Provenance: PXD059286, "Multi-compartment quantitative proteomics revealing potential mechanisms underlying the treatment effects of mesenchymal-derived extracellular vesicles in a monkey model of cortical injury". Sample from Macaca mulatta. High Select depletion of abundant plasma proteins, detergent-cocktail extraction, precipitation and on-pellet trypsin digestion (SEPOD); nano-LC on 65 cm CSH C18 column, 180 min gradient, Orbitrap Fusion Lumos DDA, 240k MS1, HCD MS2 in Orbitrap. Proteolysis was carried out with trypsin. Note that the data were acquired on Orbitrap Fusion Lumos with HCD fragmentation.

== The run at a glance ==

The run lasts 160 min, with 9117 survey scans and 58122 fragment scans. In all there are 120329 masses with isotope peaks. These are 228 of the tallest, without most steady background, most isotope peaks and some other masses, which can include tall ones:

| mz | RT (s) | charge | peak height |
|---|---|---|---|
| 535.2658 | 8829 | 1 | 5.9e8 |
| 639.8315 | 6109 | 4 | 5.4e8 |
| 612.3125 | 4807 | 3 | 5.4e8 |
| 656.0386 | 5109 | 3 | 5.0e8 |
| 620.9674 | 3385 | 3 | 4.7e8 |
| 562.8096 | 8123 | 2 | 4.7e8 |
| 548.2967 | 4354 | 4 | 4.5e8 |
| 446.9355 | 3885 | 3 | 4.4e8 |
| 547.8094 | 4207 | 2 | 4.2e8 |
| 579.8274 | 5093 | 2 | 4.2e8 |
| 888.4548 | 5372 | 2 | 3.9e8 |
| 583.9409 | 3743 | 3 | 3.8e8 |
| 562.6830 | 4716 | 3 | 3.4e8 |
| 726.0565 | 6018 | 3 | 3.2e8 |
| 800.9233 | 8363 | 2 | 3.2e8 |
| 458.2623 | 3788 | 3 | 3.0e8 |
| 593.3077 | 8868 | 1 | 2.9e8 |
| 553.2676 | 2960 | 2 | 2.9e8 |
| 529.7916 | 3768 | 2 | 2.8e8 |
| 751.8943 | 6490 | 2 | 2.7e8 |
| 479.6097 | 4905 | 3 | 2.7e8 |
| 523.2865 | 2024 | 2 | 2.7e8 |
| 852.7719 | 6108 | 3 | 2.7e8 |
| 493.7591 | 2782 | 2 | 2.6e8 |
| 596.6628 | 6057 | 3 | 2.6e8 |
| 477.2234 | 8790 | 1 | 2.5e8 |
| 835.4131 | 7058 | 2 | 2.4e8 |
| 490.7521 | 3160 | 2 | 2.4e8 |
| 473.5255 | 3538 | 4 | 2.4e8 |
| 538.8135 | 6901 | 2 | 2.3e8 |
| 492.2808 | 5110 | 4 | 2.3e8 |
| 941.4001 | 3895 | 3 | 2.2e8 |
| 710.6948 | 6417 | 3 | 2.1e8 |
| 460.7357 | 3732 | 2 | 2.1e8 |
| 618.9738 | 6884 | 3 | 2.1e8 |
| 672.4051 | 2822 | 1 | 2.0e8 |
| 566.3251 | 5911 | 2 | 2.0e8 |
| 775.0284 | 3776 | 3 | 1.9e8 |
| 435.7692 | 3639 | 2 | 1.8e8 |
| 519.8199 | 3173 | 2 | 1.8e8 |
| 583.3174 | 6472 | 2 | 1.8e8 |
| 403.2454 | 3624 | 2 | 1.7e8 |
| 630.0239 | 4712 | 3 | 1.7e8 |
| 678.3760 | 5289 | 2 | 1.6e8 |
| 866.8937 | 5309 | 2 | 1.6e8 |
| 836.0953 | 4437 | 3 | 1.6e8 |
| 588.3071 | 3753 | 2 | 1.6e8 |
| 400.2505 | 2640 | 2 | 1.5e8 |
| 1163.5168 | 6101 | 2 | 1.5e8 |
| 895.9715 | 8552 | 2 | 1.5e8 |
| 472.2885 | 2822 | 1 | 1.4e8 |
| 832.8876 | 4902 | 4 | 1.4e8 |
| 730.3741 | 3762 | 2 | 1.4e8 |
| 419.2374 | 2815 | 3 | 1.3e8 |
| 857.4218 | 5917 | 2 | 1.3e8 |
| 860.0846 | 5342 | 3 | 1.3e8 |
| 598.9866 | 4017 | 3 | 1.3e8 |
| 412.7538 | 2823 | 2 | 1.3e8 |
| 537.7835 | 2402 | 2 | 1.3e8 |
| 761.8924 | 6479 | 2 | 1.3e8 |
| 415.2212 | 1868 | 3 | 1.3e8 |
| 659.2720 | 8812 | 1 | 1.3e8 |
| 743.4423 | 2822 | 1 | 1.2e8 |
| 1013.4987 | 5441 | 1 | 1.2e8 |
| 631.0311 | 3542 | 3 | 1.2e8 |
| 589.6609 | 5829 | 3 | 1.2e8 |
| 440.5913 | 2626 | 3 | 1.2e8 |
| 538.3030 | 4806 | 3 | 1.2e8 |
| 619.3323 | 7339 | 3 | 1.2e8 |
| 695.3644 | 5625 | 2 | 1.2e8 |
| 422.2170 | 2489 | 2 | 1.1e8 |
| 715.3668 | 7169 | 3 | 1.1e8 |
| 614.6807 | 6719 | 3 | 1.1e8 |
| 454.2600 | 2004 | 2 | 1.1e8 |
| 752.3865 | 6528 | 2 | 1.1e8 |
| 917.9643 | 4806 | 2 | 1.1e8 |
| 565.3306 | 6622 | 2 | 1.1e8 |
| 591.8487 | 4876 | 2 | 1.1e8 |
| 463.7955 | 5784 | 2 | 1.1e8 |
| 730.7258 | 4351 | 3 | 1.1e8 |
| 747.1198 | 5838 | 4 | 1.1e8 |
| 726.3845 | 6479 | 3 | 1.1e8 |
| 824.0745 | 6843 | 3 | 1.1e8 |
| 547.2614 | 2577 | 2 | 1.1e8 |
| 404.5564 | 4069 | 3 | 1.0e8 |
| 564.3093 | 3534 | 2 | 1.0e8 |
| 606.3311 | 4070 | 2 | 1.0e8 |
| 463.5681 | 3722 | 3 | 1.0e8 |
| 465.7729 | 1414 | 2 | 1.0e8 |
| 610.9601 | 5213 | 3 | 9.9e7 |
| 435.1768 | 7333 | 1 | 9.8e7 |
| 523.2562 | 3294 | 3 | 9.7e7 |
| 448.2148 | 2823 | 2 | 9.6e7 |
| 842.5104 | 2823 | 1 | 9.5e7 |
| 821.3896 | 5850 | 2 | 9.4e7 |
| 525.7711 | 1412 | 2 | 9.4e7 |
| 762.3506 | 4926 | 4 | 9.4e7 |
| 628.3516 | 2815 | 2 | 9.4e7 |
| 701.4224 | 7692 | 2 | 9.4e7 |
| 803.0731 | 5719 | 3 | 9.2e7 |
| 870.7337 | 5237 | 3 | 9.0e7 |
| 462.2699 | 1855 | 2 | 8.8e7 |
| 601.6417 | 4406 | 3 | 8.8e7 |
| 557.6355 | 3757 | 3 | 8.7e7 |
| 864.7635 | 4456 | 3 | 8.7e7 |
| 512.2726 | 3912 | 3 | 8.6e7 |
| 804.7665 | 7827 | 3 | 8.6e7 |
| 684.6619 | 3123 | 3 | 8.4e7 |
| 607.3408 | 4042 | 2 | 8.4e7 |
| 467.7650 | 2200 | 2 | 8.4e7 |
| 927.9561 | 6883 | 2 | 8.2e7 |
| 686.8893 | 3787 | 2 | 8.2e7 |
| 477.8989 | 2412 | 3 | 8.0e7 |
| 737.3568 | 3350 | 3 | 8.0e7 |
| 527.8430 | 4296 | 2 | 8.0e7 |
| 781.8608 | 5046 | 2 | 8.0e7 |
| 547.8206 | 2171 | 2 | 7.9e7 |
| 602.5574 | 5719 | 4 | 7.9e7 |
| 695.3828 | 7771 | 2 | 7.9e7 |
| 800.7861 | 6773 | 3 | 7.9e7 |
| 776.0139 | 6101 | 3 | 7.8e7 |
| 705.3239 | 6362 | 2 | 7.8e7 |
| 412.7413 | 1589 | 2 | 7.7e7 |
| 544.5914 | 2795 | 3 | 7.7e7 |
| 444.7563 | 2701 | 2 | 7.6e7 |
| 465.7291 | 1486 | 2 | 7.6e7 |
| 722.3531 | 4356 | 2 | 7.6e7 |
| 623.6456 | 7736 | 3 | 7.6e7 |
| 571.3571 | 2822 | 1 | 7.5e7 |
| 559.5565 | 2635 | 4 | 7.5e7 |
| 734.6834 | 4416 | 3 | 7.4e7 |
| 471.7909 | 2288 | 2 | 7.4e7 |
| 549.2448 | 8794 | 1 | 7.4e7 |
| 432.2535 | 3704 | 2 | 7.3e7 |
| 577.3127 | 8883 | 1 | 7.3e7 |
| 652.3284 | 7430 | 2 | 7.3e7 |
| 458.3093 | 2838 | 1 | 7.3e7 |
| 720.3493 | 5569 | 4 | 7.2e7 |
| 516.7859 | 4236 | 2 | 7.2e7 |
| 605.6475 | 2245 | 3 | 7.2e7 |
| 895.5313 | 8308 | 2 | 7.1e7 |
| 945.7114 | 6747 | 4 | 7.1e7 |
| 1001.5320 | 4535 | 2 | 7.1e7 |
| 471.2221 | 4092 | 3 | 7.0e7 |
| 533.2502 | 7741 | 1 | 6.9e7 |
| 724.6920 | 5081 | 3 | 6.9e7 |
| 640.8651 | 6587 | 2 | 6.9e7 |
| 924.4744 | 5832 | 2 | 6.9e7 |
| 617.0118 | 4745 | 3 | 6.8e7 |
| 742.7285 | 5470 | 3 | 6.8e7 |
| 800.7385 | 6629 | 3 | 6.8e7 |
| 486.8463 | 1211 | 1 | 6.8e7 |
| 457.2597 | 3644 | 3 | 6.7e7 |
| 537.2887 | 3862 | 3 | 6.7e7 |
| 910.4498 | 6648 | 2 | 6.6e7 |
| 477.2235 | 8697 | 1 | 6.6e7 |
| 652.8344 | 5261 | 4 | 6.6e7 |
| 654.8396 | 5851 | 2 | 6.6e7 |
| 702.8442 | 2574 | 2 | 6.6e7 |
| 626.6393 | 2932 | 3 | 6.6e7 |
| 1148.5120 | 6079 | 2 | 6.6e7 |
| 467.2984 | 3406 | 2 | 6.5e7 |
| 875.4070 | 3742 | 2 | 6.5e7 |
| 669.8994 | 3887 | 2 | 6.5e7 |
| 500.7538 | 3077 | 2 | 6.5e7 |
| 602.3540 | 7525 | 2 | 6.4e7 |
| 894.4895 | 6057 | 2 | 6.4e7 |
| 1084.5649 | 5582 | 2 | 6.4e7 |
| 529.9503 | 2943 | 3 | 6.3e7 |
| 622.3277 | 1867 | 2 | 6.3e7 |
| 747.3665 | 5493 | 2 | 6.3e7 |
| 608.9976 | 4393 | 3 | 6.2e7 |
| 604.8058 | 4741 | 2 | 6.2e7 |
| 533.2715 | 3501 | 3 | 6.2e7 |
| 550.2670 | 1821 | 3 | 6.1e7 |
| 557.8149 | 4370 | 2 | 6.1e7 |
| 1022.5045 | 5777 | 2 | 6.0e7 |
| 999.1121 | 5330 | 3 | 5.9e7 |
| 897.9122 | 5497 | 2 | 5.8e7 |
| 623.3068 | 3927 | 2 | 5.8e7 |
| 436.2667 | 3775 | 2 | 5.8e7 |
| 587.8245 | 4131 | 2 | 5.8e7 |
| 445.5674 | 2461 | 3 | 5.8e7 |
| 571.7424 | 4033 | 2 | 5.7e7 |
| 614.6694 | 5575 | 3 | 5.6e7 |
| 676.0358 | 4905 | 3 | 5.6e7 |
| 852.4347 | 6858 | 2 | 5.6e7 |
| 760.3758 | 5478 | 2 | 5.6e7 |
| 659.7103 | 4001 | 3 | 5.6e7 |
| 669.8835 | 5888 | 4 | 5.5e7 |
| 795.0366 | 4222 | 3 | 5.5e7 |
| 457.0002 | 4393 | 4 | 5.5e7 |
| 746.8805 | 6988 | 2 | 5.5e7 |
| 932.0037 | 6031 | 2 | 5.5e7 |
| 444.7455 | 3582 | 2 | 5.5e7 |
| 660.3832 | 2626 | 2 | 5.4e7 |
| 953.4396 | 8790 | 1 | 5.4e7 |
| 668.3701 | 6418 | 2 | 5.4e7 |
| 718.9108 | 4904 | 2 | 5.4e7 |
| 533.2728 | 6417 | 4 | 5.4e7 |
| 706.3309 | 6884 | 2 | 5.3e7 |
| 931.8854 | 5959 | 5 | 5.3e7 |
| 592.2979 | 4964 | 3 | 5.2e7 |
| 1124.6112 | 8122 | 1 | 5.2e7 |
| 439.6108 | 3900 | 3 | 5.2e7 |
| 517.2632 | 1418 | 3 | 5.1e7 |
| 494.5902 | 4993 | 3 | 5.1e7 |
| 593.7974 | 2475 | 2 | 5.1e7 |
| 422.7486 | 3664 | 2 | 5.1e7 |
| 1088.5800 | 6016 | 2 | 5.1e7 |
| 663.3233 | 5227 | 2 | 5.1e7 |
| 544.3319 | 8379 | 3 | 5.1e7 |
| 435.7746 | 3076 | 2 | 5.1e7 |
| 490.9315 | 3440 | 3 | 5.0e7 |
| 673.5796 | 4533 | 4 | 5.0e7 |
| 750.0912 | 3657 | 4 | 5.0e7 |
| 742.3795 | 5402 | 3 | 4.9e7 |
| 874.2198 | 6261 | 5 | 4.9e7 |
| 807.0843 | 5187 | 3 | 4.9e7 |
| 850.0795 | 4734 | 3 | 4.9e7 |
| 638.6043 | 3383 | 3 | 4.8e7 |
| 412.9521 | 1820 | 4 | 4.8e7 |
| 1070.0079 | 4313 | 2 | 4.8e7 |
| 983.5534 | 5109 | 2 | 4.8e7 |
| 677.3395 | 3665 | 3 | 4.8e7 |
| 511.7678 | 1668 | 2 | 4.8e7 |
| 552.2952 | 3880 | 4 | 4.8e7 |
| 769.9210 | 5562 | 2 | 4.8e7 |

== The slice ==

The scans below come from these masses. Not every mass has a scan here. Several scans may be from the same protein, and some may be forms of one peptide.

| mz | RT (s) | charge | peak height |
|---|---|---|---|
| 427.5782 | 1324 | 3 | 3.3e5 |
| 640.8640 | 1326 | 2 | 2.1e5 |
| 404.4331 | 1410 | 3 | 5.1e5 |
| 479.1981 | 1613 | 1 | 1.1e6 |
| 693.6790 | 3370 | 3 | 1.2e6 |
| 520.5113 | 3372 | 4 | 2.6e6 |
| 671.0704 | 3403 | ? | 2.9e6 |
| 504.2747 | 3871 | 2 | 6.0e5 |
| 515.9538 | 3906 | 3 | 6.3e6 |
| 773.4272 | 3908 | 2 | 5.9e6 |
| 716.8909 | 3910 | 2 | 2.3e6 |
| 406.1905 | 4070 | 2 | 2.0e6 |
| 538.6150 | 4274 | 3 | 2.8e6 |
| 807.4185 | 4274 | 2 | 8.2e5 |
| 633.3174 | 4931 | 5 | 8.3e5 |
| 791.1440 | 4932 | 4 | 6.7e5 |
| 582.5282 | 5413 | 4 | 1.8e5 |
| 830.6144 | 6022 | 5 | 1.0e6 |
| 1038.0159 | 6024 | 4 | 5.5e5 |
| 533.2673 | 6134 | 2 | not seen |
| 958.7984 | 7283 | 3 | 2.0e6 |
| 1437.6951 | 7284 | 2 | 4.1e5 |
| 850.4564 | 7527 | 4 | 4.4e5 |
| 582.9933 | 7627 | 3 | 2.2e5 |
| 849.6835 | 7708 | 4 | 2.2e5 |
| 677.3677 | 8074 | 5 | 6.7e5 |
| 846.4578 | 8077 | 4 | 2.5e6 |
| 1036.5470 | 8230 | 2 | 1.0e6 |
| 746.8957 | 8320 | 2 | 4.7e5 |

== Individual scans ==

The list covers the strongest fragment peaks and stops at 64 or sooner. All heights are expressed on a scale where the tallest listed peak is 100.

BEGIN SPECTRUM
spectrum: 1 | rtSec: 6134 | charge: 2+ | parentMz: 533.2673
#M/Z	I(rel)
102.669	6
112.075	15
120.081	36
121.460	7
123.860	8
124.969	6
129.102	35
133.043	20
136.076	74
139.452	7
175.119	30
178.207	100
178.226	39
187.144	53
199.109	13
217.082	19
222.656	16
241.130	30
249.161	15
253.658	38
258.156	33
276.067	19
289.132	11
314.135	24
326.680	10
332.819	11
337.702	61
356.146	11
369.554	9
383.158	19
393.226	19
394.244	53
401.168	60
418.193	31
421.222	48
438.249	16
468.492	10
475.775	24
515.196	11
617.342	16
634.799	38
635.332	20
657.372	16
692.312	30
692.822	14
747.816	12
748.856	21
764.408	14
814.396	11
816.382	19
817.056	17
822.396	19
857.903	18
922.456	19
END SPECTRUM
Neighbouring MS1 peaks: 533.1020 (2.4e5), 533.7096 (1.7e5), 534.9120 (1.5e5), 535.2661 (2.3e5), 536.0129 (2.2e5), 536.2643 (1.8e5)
Matched peaks: -
Suggested sequence: none found

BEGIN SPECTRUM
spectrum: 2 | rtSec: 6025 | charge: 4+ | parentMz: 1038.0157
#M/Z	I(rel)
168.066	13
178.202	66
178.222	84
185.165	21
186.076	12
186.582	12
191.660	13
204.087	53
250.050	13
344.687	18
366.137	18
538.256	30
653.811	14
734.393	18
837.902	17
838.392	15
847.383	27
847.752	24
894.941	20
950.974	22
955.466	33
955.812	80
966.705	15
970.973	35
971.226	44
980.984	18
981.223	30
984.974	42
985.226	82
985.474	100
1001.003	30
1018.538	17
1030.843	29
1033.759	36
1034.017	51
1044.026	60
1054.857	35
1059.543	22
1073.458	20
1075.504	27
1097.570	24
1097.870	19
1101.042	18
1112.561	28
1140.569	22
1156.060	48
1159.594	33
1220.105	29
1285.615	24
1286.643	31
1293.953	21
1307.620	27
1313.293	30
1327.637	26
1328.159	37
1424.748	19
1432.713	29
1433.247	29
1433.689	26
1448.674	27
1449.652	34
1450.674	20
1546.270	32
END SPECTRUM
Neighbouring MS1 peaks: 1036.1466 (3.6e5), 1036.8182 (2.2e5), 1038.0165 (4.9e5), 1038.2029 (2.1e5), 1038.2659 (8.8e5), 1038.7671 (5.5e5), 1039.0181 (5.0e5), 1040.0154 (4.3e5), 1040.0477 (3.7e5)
Matched peaks: {"344.687": "y(5)^2+", "1075.504": "y(9)", "538.256": "y(9)^2+", "837.902": "y(14)^2+", "950.974": "y(16)^2+ +LI", "1044.026": "y(18)^2+ +SV", "1112.561": "y(19)^2+ +H", "1156.060": "y(20)^2+ +S", "1220.105": "y(21)^2+ +Q", "1327.637": "y(23)^2+ +NT", "1432.713": "y(25)^2+ +PI", "955.466": "y(25)^3+", "1030.843": "y(27)^3+ +PE", "1293.953": "y(34)^3+", "984.974": "y(35)^4+ +G", "1059.543": "b(10)", "1285.615": "b(12) +PE", "185.165": "a(2)", "1033.759": "prec-17^4+", "985.226": "y(35)^4+ isotope", "985.474": "y(35)^4+ 2nd isotope", "1034.017": "prec-17^4+ isotope"}
Suggested sequence: VLGPFC(cam)GEKAPEPINTQSHSVLILFHSDNSGENRGWR
Est. probability: 90%
Competing matches: none close
Source protein: Mannan-binding lectin serine protease 1 (MASP1, A0A5F8A9D1)

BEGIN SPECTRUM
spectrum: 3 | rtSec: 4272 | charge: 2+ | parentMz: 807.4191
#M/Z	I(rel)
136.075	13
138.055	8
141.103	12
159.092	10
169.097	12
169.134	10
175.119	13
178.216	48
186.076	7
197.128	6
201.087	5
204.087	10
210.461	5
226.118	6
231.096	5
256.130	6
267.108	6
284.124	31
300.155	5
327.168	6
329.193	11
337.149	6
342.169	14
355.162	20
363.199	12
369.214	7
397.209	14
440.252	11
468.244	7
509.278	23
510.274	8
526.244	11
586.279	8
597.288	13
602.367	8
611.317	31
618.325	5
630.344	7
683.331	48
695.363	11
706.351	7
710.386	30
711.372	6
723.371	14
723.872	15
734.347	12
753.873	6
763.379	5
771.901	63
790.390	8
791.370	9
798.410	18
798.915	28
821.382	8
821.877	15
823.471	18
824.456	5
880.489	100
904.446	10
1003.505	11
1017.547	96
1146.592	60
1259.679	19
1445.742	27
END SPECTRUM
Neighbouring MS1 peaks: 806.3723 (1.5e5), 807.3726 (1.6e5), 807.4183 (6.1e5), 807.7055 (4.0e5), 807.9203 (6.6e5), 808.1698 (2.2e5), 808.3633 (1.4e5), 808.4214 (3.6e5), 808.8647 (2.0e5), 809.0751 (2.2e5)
Matched peaks: {"175.119": "y(1) +R", "363.199": "y(3) +ST", "510.274": "y(4) +F", "611.317": "y(5) +T", "710.386": "y(6) +V", "823.471": "y(7) +L", "880.489": "y(8) +G", "1017.547": "y(9) +H", "509.278": "y(9)^2+", "1146.592": "y(10) +E", "1259.679": "y(11) +L", "630.344": "y(11)^2+", "1445.742": "y(13) +GE", "723.371": "y(13)^2+", "771.901": "y(14)^2+ +P", "169.097": "b(2) +AP", "226.118": "b(3) +G", "355.162": "b(4) +E", "468.244": "b(5) +L", "597.288": "b(6) +E", "734.347": "b(7) +H", "791.370": "b(8) +G", "904.446": "b(9) +L", "763.379": "y(14)-17^2+", "337.149": "b(4)-18", "141.103": "a(2)", "327.168": "a(4)", "440.252": "a(5)", "706.351": "a(7)", "798.410": "prec-18^2+", "798.915": "prec-17^2+", "267.108": "internal EH", "284.124": "internal PGE", "300.155": "internal GEL", "397.209": "internal PGEL", "723.872": "y(13)^2+ isotope"}
Suggested sequence: APGELEHGLVTFSTR
Est. probability: 99%
Competing matches: none close
Source protein: Mannan-binding lectin serine protease 1 (MASP1, A0A5F8A9D1)

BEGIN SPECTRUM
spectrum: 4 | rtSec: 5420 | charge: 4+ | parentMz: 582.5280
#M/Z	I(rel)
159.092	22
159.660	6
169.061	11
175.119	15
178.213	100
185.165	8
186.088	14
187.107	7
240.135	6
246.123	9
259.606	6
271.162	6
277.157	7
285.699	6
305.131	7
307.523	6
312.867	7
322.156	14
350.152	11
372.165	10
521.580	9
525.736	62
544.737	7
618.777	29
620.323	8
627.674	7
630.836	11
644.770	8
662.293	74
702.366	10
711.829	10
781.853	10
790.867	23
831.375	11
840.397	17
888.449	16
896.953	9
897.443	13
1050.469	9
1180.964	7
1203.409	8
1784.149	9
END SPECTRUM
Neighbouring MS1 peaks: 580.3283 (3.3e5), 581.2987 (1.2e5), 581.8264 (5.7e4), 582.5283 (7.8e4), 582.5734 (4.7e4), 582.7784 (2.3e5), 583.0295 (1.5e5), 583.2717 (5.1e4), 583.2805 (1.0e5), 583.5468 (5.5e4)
Matched peaks: {"175.119": "y(1) +R", "1050.469": "y(9)", "525.736": "y(9)^2+", "618.777": "y(10)^2+ +W", "662.293": "y(11)^2+ +S", "711.829": "y(12)^2+ +V", "790.867": "y(14)^2+ +GT", "840.397": "y(15)^2+ +V", "186.088": "b(2) +GQ", "372.165": "b(3) +W", "781.853": "y(14)-18^2+", "169.061": "b(2)-17", "187.107": "internal VS", "277.157": "internal YL", "322.156": "internal WY-28", "350.152": "internal WY", "159.092": "Imm-W"}
Suggested sequence: GQWYLVGTVSWGDDC(cam)GKKDR
Est. probability: 99%
Competing matches: none close
Source protein: Mannan-binding lectin serine protease 1 (MASP1, A0A5F8A9D1)

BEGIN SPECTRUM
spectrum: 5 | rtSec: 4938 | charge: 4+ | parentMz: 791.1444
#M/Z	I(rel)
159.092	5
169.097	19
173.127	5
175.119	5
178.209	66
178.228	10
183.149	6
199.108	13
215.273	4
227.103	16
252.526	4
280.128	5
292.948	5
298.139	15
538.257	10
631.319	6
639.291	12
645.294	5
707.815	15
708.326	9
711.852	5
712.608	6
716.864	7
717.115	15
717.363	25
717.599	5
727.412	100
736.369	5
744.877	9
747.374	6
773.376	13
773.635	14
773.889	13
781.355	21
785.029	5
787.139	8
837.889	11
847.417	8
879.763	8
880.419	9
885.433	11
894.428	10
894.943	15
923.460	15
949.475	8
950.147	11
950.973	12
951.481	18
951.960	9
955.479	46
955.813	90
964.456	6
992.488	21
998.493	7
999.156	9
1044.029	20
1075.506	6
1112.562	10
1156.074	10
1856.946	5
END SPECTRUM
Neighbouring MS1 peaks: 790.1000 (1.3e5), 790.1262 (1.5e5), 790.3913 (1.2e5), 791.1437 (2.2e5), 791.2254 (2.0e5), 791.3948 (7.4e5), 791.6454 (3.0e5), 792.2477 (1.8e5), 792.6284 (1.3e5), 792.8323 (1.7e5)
Against scan 2, the neutral mass is about 987.49 Da lighter. Recurring here: that scan's y(14)^2+, y(16)^2+, y(19)^2+, y(20)^2+ and y(25)^3+.
Matched peaks: {"175.119": "y(1) +R", "639.291": "y(11)^2+", "707.815": "y(12)^2+ +H", "781.355": "y(13)^2+ +F", "837.889": "y(14)^2+ +L", "894.428": "y(15)^2+ +I", "950.973": "y(16)^2+ +L", "1112.562": "y(19)^2+ +HSV", "1156.074": "y(20)^2+ +S", "847.417": "y(22)^3+ +TQ", "885.433": "y(23)^3+ +N", "955.479": "y(25)^3+ +PI", "716.864": "y(25)^4+", "998.493": "y(26)^3+ +E", "169.097": "b(2) +AP", "298.139": "b(3) +E", "1075.506": "b(10)", "538.257": "b(10)^2+", "631.319": "b(12)^2+ +SV", "1044.029": "b(19)^2+", "280.128": "b(3)-18", "159.092": "Imm-W", "717.115": "y(25)^4+ isotope", "717.363": "y(25)^4+ 2nd isotope", "951.481": "y(16)^2+ isotope", "955.813": "y(25)^3+ isotope"}
Suggested sequence: APEPINTQSHSVLILFHSDNSGENRGWR
Est. probability: 99%
Competing matches: none close
Source protein: Mannan-binding lectin serine protease 1 (MASP1, A0A5F8A9D1)

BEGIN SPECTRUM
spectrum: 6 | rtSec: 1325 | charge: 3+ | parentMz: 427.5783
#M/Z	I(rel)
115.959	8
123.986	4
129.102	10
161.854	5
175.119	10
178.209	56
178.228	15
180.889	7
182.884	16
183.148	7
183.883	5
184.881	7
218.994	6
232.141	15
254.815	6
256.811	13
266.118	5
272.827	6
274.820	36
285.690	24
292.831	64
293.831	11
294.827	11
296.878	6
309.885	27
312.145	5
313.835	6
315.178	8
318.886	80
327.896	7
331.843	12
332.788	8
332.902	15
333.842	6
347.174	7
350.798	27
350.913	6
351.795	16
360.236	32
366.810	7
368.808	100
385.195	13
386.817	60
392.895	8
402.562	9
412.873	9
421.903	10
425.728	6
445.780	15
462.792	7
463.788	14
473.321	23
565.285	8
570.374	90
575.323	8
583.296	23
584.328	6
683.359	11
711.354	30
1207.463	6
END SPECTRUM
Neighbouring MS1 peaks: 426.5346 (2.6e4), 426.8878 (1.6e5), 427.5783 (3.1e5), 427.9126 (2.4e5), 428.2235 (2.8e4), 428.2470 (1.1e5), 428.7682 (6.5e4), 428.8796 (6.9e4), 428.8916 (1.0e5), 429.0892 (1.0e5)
Matched peaks: {"175.119": "y(1) +R", "232.141": "y(2) +G", "360.236": "y(3) +K", "473.321": "y(4) +L", "570.374": "y(5) +P", "285.690": "y(5)^2+", "385.195": "b(3) +NNR", "583.296": "b(5) +PT", "711.354": "b(6) +Q", "575.323": "y(10)-17^2+", "565.285": "b(5)-18", "347.174": "b(6)-18^2+", "683.359": "a(6)", "421.903": "prec-17^3+"}
Suggested sequence: NNRPTQPLKGR
Est. probability: 99%
Competing matches: none close
Source protein: Carbonic anhydrase 1 (CA1, P00916)

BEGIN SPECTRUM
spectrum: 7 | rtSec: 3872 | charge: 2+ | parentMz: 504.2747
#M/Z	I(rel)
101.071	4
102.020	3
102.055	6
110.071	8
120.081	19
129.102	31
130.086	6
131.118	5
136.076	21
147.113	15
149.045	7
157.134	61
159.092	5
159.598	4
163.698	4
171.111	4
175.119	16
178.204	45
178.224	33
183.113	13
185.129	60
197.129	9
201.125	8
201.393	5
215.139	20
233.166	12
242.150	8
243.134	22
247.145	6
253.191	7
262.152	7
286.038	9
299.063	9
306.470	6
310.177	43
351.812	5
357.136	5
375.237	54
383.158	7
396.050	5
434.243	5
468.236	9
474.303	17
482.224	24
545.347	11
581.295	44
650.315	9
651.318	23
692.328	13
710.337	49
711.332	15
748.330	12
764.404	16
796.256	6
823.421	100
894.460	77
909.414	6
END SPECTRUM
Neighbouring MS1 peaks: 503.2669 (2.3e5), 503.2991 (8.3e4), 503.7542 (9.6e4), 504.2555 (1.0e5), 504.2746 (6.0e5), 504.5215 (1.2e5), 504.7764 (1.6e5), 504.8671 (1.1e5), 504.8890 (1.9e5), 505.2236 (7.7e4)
Matched peaks: {"147.113": "y(1) +K", "310.177": "y(2) +Y", "482.224": "y(4) +GD", "581.295": "y(5) +V", "710.337": "y(6) +E", "823.421": "y(7) +L", "894.460": "y(8) +A", "185.129": "b(2) +IA", "129.102": "y(1)-18", "130.086": "y(1)-17", "692.328": "y(6)-18", "157.134": "a(2)", "215.139": "internal LE-28", "243.134": "internal LE", "102.055": "Imm-E", "136.076": "Imm-Y"}
Suggested sequence: IALEVGDYK
Est. probability: 99%
Competing matches: none close
Source protein: Cadherin-1 (CDH1, F7H4U0)

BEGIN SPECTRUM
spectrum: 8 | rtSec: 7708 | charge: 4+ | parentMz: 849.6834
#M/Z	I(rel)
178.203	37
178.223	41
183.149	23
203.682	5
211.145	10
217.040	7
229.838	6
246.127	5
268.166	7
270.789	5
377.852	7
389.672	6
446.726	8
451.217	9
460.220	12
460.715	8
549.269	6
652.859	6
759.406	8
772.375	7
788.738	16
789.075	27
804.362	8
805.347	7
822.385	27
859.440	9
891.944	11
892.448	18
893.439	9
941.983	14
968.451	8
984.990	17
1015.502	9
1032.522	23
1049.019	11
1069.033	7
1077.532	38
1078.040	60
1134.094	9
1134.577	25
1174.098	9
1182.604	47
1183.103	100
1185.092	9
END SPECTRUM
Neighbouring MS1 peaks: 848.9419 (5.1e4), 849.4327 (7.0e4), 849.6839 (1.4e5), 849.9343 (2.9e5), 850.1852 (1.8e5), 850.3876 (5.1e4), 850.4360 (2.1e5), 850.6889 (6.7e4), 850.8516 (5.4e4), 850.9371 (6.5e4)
Matched peaks: {"968.451": "y(8)", "891.944": "y(15)^2+", "984.990": "y(17)^2+ +SV", "1049.019": "y(18)^2+ +Q", "1077.532": "y(19)^2+ +G", "1134.094": "y(20)^2+ +I", "1182.604": "y(21)^2+ +P", "788.738": "y(21)^3+", "822.385": "b(7)", "460.220": "b(8)^2+ +P", "1032.522": "b(9) +L", "893.439": "y(7)-18", "1069.033": "y(19)-17^2+", "1174.098": "y(21)-17^2+", "804.362": "b(7)-18", "805.347": "b(7)-17", "451.217": "b(8)-18^2+", "1015.502": "b(9)-17", "246.127": "a(2)", "268.166": "internal PIG", "789.075": "y(21)^3+ isotope", "892.448": "y(15)^2+ isotope", "1078.040": "y(19)^2+ isotope", "1183.103": "y(21)^2+ isotope"}
Suggested sequence: C(cam)LKDGTFPLPIGQSVTVTRDLEGTYLC(cam)QAR
Est. probability: 90%
Competing matches: none close
Source protein: Intercellular adhesion molecule 1 (ICAM1, Q5NKV6)

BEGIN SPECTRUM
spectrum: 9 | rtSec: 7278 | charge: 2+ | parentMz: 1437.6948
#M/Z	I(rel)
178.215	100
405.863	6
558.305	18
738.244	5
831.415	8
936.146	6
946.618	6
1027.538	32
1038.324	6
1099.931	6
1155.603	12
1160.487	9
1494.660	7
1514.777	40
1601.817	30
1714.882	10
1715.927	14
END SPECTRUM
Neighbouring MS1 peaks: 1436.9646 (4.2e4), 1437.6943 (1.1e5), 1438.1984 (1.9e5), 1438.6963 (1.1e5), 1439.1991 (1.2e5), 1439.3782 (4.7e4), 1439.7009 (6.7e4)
Matched peaks: {"558.305": "y(6)", "831.415": "y(8) +C(cam)L", "1027.538": "y(10) +PV", "1155.603": "y(11) +Q", "1514.777": "y(14) +PYV", "1601.817": "y(15) +S", "1714.882": "y(16) +L", "1160.487": "b(11)"}
Suggested sequence: LQEDADGSC(cam)ALLSPYVQPVC(cam)LPSGAAR
Est. probability: 90%
Competing matches: none close

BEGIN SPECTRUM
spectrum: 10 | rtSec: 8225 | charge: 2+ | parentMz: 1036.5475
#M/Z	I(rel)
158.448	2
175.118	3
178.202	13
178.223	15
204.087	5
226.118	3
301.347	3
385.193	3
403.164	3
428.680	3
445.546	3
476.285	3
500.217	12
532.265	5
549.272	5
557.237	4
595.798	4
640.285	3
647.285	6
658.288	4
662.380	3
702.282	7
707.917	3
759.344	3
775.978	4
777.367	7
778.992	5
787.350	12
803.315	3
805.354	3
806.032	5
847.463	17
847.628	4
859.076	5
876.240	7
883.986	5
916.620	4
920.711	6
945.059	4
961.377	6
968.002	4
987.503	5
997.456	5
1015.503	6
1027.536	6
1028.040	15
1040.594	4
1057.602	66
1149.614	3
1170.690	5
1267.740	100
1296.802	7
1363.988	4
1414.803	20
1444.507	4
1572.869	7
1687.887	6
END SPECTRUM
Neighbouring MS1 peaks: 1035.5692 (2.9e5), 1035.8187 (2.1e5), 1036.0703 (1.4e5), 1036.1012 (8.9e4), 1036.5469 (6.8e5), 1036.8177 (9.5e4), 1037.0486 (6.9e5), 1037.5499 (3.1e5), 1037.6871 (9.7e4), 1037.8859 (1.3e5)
Matched peaks: {"175.118": "y(1) +R", "476.285": "y(4) +TVT", "662.380": "y(6) +SV", "847.463": "y(8) +GQ", "1057.602": "y(10) +PI", "1170.690": "y(11) +L", "1267.740": "y(12) +P", "1414.803": "y(13) +F", "707.917": "y(13)^2+", "1572.869": "y(15) +GT", "1687.887": "y(16) +D", "385.193": "b(3) +C(pyrocam)LK", "500.217": "b(4) +D", "557.237": "b(5) +G", "658.288": "b(6) +T", "805.354": "b(7) +F", "1015.503": "b(9) +PL", "1040.594": "y(10)-17", "640.285": "b(6)-18", "787.350": "b(7)-18", "987.503": "a(9)", "1027.536": "prec-18^2+", "1028.040": "prec-17^2+"}
Suggested sequence: C(pyrocam)LKDGTFPLPIGQSVTVTR
Est. probability: 70%
Competing matches: none close
Source protein: Intercellular adhesion molecule 1 (ICAM1, Q5NKV6), if the peptide is right

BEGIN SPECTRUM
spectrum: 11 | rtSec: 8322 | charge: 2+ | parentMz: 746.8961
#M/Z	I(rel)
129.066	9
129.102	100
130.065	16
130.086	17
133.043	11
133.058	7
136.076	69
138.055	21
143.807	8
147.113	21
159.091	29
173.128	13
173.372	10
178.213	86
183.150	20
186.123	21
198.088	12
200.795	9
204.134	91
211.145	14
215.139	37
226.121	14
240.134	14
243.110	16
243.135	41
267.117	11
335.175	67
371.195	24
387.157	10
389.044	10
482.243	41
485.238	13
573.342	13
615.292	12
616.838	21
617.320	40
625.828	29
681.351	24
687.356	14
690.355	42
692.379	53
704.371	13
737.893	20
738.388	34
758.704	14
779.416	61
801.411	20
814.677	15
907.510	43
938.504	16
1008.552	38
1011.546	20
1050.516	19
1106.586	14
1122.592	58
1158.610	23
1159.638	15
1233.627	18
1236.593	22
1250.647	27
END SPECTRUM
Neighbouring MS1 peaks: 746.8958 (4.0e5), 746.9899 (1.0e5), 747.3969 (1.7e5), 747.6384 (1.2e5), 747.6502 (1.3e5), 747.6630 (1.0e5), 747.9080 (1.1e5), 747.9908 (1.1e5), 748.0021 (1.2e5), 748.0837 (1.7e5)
Matched peaks: {"147.113": "y(1) +K", "204.134": "y(2) +G", "335.175": "y(3) +M", "482.243": "y(4) +F", "692.379": "y(6) +PL", "779.416": "y(7) +S", "907.510": "y(8) +K", "1008.552": "y(9) +T", "1122.592": "y(10) +N", "1250.647": "y(11) +Q", "625.828": "y(11)^2+", "690.355": "y(12)^2+ +E", "243.135": "b(2) +IE", "371.195": "b(3) +Q", "485.238": "b(4) +N", "801.411": "b(7) +TKS", "1011.546": "b(9) +PL", "1158.610": "b(10) +F", "129.102": "y(1)-18", "130.086": "y(1)-17", "186.123": "y(2)-18", "1233.627": "y(11)-17", "617.320": "y(11)-17^2+", "681.351": "y(12)-18^2+", "215.139": "a(2)", "737.893": "prec-18^2+", "738.388": "prec-17^2+", "183.150": "internal PL-28", "211.145": "internal PL", "243.110": "internal QN"}
Suggested sequence: IEQNTKSPLFMGK
Est. probability: 99%
Competing matches: none close
Source protein: Alpha-1-antitrypsin (SERPINA1, F6U0C8)

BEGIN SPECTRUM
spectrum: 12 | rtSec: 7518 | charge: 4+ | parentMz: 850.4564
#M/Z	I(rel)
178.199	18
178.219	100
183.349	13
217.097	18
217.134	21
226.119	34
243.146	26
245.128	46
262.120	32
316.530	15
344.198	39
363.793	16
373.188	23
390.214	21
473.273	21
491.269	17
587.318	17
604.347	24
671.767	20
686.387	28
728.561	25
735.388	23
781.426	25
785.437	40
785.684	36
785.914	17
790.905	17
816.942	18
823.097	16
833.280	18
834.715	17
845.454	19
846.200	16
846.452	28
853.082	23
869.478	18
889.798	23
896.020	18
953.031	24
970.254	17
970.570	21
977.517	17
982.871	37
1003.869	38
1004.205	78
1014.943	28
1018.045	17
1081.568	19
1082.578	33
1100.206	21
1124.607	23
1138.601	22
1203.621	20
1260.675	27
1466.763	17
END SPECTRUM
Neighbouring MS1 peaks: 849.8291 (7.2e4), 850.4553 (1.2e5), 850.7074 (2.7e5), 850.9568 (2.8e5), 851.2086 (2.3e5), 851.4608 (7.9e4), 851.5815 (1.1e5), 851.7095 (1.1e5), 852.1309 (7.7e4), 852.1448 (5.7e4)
Matched peaks: {"473.273": "y(4)", "587.318": "y(5) +N", "686.387": "y(6) +V", "970.570": "y(9) +GKV", "781.426": "y(14)^2+", "953.031": "y(17)^2+ +NTK", "1081.568": "y(19)^2+ +EQ", "1203.621": "y(21)^2+ +MI", "1003.869": "y(26)^3+", "262.120": "b(2) +FN", "390.214": "b(3) +K", "1124.607": "b(9)", "373.188": "b(3)-17", "846.200": "prec-17^4+", "344.198": "internal PFV", "491.269": "internal PFVF", "604.347": "internal PFVFL", "735.388": "internal PFVFLM", "846.452": "prec-17^4+ isotope", "1004.205": "y(26)^3+ isotope"}
Suggested sequence: FNKPFVFLMIEQNTKSPLFM(ox)GKVVNPTQK
Est. probability: 90%
Competing matches: none close
Source protein: Alpha-1-antitrypsin (SERPINA1, F6U0C8)

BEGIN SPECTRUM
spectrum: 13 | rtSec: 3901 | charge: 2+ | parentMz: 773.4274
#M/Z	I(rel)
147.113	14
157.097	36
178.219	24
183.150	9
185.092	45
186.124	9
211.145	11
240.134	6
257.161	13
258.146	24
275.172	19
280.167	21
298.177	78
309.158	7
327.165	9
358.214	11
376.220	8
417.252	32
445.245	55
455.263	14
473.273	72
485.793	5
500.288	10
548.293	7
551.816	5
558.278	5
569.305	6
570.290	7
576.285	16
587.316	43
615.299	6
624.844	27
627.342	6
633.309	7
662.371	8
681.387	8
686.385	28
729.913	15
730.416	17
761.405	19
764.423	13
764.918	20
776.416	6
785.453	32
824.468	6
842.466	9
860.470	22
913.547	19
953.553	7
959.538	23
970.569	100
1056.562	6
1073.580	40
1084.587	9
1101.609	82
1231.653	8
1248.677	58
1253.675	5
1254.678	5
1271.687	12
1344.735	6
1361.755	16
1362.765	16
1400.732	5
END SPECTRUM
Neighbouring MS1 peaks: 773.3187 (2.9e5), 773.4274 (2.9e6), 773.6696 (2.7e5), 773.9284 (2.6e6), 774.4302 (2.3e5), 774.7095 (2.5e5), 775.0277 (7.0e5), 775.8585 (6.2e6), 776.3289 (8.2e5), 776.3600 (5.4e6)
Relative to scan 12, this peptide measures about 1852.96 Da lighter. The peaks in common include that scan's y(4), y(5), y(6) and y(9).
Matched peaks: {"147.113": "y(1) +K", "275.172": "y(2) +Q", "376.220": "y(3) +T", "473.273": "y(4) +P", "587.316": "y(5) +N", "686.385": "y(6) +V", "785.453": "y(7) +V", "913.547": "y(8) +K", "970.569": "y(9) +G", "485.793": "y(9)^2+", "1101.609": "y(10) +M", "1248.677": "y(11) +F", "624.844": "y(11)^2+", "1361.755": "y(12) +L", "681.387": "y(12)^2+", "729.913": "y(13)^2+ +P", "185.092": "b(2) +SP", "298.177": "b(3) +L", "445.245": "b(4) +F", "576.285": "b(5) +M", "633.309": "b(6) +G", "761.405": "b(7) +K", "860.470": "b(8) +V", "959.538": "b(9) +V", "1073.580": "b(10) +N", "1271.687": "b(12) +PT", "257.161": "y(2)-18", "258.146": "y(2)-17", "358.214": "y(3)-18", "455.263": "y(4)-18", "569.305": "y(5)-18", "570.290": "y(5)-17", "953.553": "y(9)-17", "1084.587": "y(10)-17", "1231.653": "y(11)-17", "1344.735": "y(12)-17", "280.167": "b(3)-18", "558.278": "b(5)-18", "615.299": "b(6)-18", "842.466": "b(8)-18", "1056.562": "b(10)-17", "1253.675": "b(12)-18", "627.342": "b(12)-18^2+", "157.097": "a(2)", "417.252": "a(4)", "548.293": "a(5)", "764.423": "prec-18^2+", "764.918": "prec-17^2+", "183.150": "internal PL-28", "186.124": "internal GK", "211.145": "internal PL", "309.158": "internal PTQ-18", "327.165": "internal PTQ", "730.416": "y(13)^2+ isotope", "1254.678": "b(12)-18 isotope", "1362.765": "y(12) isotope"}
Suggested sequence: SPLFMGKVVNPTQK
Est. probability: 99%
Competing matches: none close
Source protein: Alpha-1-antitrypsin (SERPINA1, F6U0C8)

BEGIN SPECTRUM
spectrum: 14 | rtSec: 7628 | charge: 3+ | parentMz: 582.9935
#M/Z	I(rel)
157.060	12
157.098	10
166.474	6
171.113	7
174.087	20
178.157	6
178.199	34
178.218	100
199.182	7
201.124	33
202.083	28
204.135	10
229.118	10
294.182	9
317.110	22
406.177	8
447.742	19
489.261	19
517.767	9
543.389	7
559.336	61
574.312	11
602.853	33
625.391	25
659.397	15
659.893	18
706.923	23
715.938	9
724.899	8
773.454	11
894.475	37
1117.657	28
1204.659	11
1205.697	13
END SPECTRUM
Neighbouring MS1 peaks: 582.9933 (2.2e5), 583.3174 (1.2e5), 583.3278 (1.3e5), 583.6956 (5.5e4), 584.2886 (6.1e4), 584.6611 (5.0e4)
Matched peaks: {"204.135": "y(2) +GK", "543.389": "y(5) +IIL", "1117.657": "y(10)", "559.336": "y(10)^2+", "602.853": "y(11)^2+ +S", "659.397": "y(12)^2+ +L", "715.938": "y(13)^2+ +L", "773.454": "y(14)^2+ +D", "202.083": "b(2) +NS", "317.110": "b(3) +D", "706.923": "y(13)-18^2+", "174.087": "a(2)", "659.893": "y(12)^2+ isotope"}
Suggested sequence: NSDLLSPSDFKIILGK
Est. probability: 90%
Competing matches: none close
Source protein: Mannan-binding lectin serine protease 1 (MASP1, A0A5F8A9D1)

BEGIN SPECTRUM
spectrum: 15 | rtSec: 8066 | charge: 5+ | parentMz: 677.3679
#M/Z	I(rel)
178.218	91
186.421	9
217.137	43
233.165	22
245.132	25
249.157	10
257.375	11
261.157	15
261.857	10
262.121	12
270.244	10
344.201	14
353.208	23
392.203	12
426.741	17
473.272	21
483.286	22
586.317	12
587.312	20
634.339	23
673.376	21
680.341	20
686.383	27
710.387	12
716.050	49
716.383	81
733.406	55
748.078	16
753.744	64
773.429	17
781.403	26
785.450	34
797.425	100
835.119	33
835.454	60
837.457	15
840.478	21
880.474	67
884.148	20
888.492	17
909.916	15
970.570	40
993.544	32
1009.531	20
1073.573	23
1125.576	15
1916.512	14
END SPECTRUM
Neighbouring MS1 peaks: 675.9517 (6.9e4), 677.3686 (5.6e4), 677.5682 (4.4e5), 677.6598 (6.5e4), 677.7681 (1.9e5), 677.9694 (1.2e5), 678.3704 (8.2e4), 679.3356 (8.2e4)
Compared with scan 12, this peptide measures about 15.99 Da lighter. The peaks in common include that scan's b(2), y(4), y(5), y(6) and y(9). Moved by the same mass, divided by the ion's charge: scan 12's y(14)^2+ to 773.429, y(19)^2+ to 1073.573.
Matched peaks: {"473.272": "y(4)", "587.312": "y(5) +N", "686.383": "y(6) +V", "785.450": "y(7) +V", "970.570": "y(9) +GK", "773.429": "y(14)^2+", "1073.573": "y(19)^2+", "716.050": "y(19)^3+", "753.744": "y(20)^3+ +I", "797.425": "y(21)^3+ +M", "835.119": "y(22)^3+ +L", "884.148": "y(23)^3+ +F", "262.121": "b(2) +FN", "634.339": "b(5) +KPF", "733.406": "b(6) +V", "880.474": "b(7) +F", "716.383": "b(6)-17", "217.137": "internal LM-28", "245.132": "internal LM", "392.203": "internal FLM", "835.454": "y(22)^3+ isotope"}
Suggested sequence: FNKPFVFLMIEQNTKSPLFMGKVVNPTQK
Est. probability: 90%
Competing matches: none close
Source protein: Alpha-1-antitrypsin (SERPINA1, F6U0C8)

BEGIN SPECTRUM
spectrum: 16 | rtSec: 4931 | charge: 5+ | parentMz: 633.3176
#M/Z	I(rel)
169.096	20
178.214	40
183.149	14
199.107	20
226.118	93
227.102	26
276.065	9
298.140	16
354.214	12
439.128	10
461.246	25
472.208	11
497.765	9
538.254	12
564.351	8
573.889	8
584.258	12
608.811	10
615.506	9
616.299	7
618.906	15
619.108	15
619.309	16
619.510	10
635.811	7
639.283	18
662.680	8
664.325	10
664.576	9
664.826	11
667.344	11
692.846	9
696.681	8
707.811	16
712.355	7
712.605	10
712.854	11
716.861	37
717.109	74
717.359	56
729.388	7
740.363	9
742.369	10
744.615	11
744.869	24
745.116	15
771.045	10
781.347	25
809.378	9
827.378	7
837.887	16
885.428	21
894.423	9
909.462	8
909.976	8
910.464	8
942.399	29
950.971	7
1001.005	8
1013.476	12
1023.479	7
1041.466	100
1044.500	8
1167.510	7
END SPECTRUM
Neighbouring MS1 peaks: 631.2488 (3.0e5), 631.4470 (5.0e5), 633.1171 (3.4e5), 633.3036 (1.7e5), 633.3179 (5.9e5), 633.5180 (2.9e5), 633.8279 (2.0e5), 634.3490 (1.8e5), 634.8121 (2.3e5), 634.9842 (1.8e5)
Matched peaks: {"639.283": "y(11)^2+", "707.811": "y(12)^2+ +H", "472.208": "y(12)^3+", "781.347": "y(13)^2+ +F", "837.887": "y(14)^2+ +L", "894.423": "y(15)^2+ +I", "950.971": "y(16)^2+ +L", "667.344": "y(17)^3+ +V", "771.045": "y(20)^3+ +SHS", "885.428": "y(23)^3+ +NTQ", "618.906": "y(27)^5+", "169.096": "b(2) +AP", "298.140": "b(3) +E", "538.254": "b(10)^2+", "619.108": "y(27)^5+ isotope", "619.309": "y(27)^5+ 2nd isotope", "619.510": "y(27)^5+ 3rd isotope"}
Suggested sequence: APEPINTQSHSVLILFHSDNSGENRGWR with an M+1 precursor
Est. probability: 90%
Competing matches: none close
Source protein: Mannan-binding lectin serine protease 1 (MASP1, A0A5F8A9D1)

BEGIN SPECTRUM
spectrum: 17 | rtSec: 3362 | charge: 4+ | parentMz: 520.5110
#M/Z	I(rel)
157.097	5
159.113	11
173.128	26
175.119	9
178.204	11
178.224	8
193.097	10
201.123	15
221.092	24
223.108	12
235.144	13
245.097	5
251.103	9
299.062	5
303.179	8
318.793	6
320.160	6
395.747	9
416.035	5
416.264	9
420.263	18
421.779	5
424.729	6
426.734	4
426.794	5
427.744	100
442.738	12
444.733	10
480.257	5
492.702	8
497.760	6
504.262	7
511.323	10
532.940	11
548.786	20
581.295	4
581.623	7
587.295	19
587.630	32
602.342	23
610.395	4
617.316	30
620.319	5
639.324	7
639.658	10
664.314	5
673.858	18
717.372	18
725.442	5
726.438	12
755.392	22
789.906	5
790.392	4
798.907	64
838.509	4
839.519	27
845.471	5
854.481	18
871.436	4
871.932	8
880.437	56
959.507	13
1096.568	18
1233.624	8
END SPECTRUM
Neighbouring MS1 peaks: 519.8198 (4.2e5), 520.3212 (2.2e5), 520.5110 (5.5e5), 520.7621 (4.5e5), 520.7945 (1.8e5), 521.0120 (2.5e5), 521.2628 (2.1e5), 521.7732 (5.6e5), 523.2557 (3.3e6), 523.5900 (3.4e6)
Matched peaks: {"175.119": "y(1) +R", "303.179": "y(2) +Q", "416.264": "y(3) +I", "602.342": "y(4) +W", "717.372": "y(5) +D", "845.471": "y(6) +K", "959.507": "y(7) +N", "480.257": "y(7)^2+", "1096.568": "y(8) +H", "548.786": "y(8)^2+", "1233.624": "y(9) +H", "617.316": "y(9)^2+", "673.858": "y(10)^2+ +I", "755.392": "y(11)^2+ +Y", "798.907": "y(12)^2+ +S", "532.940": "y(12)^3+", "880.437": "y(13)^2+ +Y", "587.295": "y(13)^3+", "620.319": "y(14)^3+ +V", "639.324": "y(15)^3+ +G", "221.092": "b(2) +YG", "320.160": "b(3) +V", "789.906": "y(12)-18^2+", "790.392": "y(12)-17^2+", "871.436": "y(13)-18^2+", "871.932": "y(13)-17^2+", "193.097": "a(2)", "157.097": "internal GV", "223.108": "internal YS-28", "251.103": "internal YS", "587.630": "y(13)^3+ isotope", "639.658": "y(15)^3+ isotope"}
Suggested sequence: YGVYSYIHHNKDWIQR
Est. probability: 99%
Competing matches: none close
Source protein: Mannan-binding lectin serine protease 1 (MASP1, A0A5F8A9D1)

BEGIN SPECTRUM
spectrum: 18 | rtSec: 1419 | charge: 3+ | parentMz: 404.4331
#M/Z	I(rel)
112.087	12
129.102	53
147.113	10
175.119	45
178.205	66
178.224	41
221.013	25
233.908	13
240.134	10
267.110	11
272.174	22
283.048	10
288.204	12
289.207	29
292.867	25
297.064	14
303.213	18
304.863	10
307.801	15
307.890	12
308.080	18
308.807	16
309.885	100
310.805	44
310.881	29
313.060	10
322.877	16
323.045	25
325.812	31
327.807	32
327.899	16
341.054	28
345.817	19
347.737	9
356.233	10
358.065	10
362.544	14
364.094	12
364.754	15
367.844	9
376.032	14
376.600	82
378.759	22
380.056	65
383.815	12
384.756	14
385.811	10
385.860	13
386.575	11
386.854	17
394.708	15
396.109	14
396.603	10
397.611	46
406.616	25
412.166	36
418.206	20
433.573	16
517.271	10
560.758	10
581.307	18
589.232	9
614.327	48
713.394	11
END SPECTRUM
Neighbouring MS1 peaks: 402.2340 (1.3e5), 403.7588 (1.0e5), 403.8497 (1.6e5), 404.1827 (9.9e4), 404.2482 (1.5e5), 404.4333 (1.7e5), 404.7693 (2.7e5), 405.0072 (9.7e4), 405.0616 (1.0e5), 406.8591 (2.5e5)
Matched peaks: -
Suggested sequence: no reliable match

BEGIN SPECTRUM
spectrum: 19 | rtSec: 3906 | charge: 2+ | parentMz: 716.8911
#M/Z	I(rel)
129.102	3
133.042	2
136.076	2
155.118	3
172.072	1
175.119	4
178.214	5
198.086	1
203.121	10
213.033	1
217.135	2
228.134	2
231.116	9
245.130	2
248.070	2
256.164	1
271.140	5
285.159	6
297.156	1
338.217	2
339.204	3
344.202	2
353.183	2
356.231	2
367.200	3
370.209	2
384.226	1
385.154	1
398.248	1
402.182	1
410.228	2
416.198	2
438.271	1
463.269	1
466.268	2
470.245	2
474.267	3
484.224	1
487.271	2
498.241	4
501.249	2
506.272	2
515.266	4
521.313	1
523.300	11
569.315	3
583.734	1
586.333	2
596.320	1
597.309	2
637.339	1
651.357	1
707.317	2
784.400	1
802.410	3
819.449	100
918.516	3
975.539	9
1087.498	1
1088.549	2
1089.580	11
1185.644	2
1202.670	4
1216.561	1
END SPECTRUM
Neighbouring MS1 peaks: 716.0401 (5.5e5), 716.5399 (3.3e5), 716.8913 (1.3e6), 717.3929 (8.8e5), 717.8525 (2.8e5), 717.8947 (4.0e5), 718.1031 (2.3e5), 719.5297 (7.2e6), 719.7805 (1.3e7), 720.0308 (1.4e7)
Matched peaks: {"175.119": "y(1) +R", "523.300": "y(5)", "651.357": "y(6) +Q", "819.449": "y(8) +PA", "410.228": "y(8)^2+", "918.516": "y(9) +V", "975.539": "y(10) +G", "1089.580": "y(11) +N", "1202.670": "y(12) +L", "231.116": "b(2) +VM", "344.202": "b(3) +L", "515.266": "b(5) +NG", "506.272": "y(5)-17", "1185.644": "y(12)-17", "498.241": "b(5)-17", "596.320": "b(6)-18", "597.309": "b(6)-17", "203.121": "a(2)", "487.271": "a(5)", "172.072": "internal NG", "217.135": "internal ML-28", "228.134": "internal LN", "245.130": "internal ML", "271.140": "internal NGV", "285.159": "internal LNG", "297.156": "internal PAQ", "384.226": "internal LNGV", "416.198": "internal MLNG"}
Suggested sequence: VMLNGVPAQPPGPR
Est. probability: 99%
Competing matches: none close
Source protein: Intercellular adhesion molecule 1 (ICAM1, Q5NKV6)

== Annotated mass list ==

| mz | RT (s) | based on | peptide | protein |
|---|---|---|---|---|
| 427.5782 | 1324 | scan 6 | NNRPTQPLKGR | CA1 |
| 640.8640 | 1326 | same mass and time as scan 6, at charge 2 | NNRPTQPLKGR | CA1 |
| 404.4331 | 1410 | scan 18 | unassigned | - |
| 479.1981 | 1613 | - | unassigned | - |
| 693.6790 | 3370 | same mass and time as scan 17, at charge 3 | YGVYSYIHHNKDWIQR | MASP1 |
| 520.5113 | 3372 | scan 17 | YGVYSYIHHNKDWIQR | MASP1 |
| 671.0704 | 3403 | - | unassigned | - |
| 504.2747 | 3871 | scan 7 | IALEVGDYK | CDH1 |
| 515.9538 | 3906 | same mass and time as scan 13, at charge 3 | SPLFMGKVVNPTQK | SERPINA1 |
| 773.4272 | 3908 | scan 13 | SPLFMGKVVNPTQK | SERPINA1 |
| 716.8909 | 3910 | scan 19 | VMLNGVPAQPPGPR | ICAM1 |
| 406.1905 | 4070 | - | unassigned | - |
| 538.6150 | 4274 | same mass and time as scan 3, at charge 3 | APGELEHGLVTFSTR | MASP1 |
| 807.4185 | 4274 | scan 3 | APGELEHGLVTFSTR | MASP1 |
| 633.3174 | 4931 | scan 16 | APEPINTQSHSVLILFHSDNSGENRGWR with an M+1 precursor | MASP1 |
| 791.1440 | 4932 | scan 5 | APEPINTQSHSVLILFHSDNSGENRGWR | MASP1 |
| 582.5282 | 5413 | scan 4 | GQWYLVGTVSWGDDC(cam)GKKDR | MASP1 |
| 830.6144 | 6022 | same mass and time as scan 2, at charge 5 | VLGPFC(cam)GEKAPEPINTQSHSVLILFHSDNSGENRGWR | MASP1 |
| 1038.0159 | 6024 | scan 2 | VLGPFC(cam)GEKAPEPINTQSHSVLILFHSDNSGENRGWR | MASP1 |
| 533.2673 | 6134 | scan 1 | unassigned | - |
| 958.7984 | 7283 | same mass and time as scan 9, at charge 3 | LQEDADGSC(cam)ALLSPYVQPVC(cam)LPSGAAR | - |
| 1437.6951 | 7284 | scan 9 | LQEDADGSC(cam)ALLSPYVQPVC(cam)LPSGAAR | - |
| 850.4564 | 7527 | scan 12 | FNKPFVFLMIEQNTKSPLFM(ox)GKVVNPTQK | SERPINA1 |
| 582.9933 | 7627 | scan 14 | NSDLLSPSDFKIILGK | MASP1 |
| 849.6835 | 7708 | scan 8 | C(cam)LKDGTFPLPIGQSVTVTRDLEGTYLC(cam)QAR | ICAM1 |
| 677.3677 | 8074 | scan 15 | FNKPFVFLMIEQNTKSPLFMGKVVNPTQK | SERPINA1 |
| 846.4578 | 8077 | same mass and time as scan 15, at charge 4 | FNKPFVFLMIEQNTKSPLFMGKVVNPTQK | SERPINA1 |
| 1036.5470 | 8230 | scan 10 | C(pyrocam)LKDGTFPLPIGQSVTVTR (uncertain) | ICAM1, if the peptide is right |
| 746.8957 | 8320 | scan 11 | IEQNTKSPLFMGK | SERPINA1 |

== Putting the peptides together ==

- Scans 2, 3, 4, 5, 14, 16 and 17: 6 peptides of Mannan-binding lectin serine protease 1 (MASP1, A0A5F8A9D1). These scans cover residues 255-291, 369-383, 505-520 and 658-693 of its 699 residues.
- Scans 8 and 19: 2 peptides of Intercellular adhesion molecule 1 (ICAM1, Q5NKV6). These scans cover residues 340-353 and 431-460 of its 532 residues. Scan 10 may belong here too.
- Scans 11, 12, 13 and 15: 3 peptides of Alpha-1-antitrypsin (SERPINA1, F6U0C8). These scans cover residues 430-458 of its 458 residues.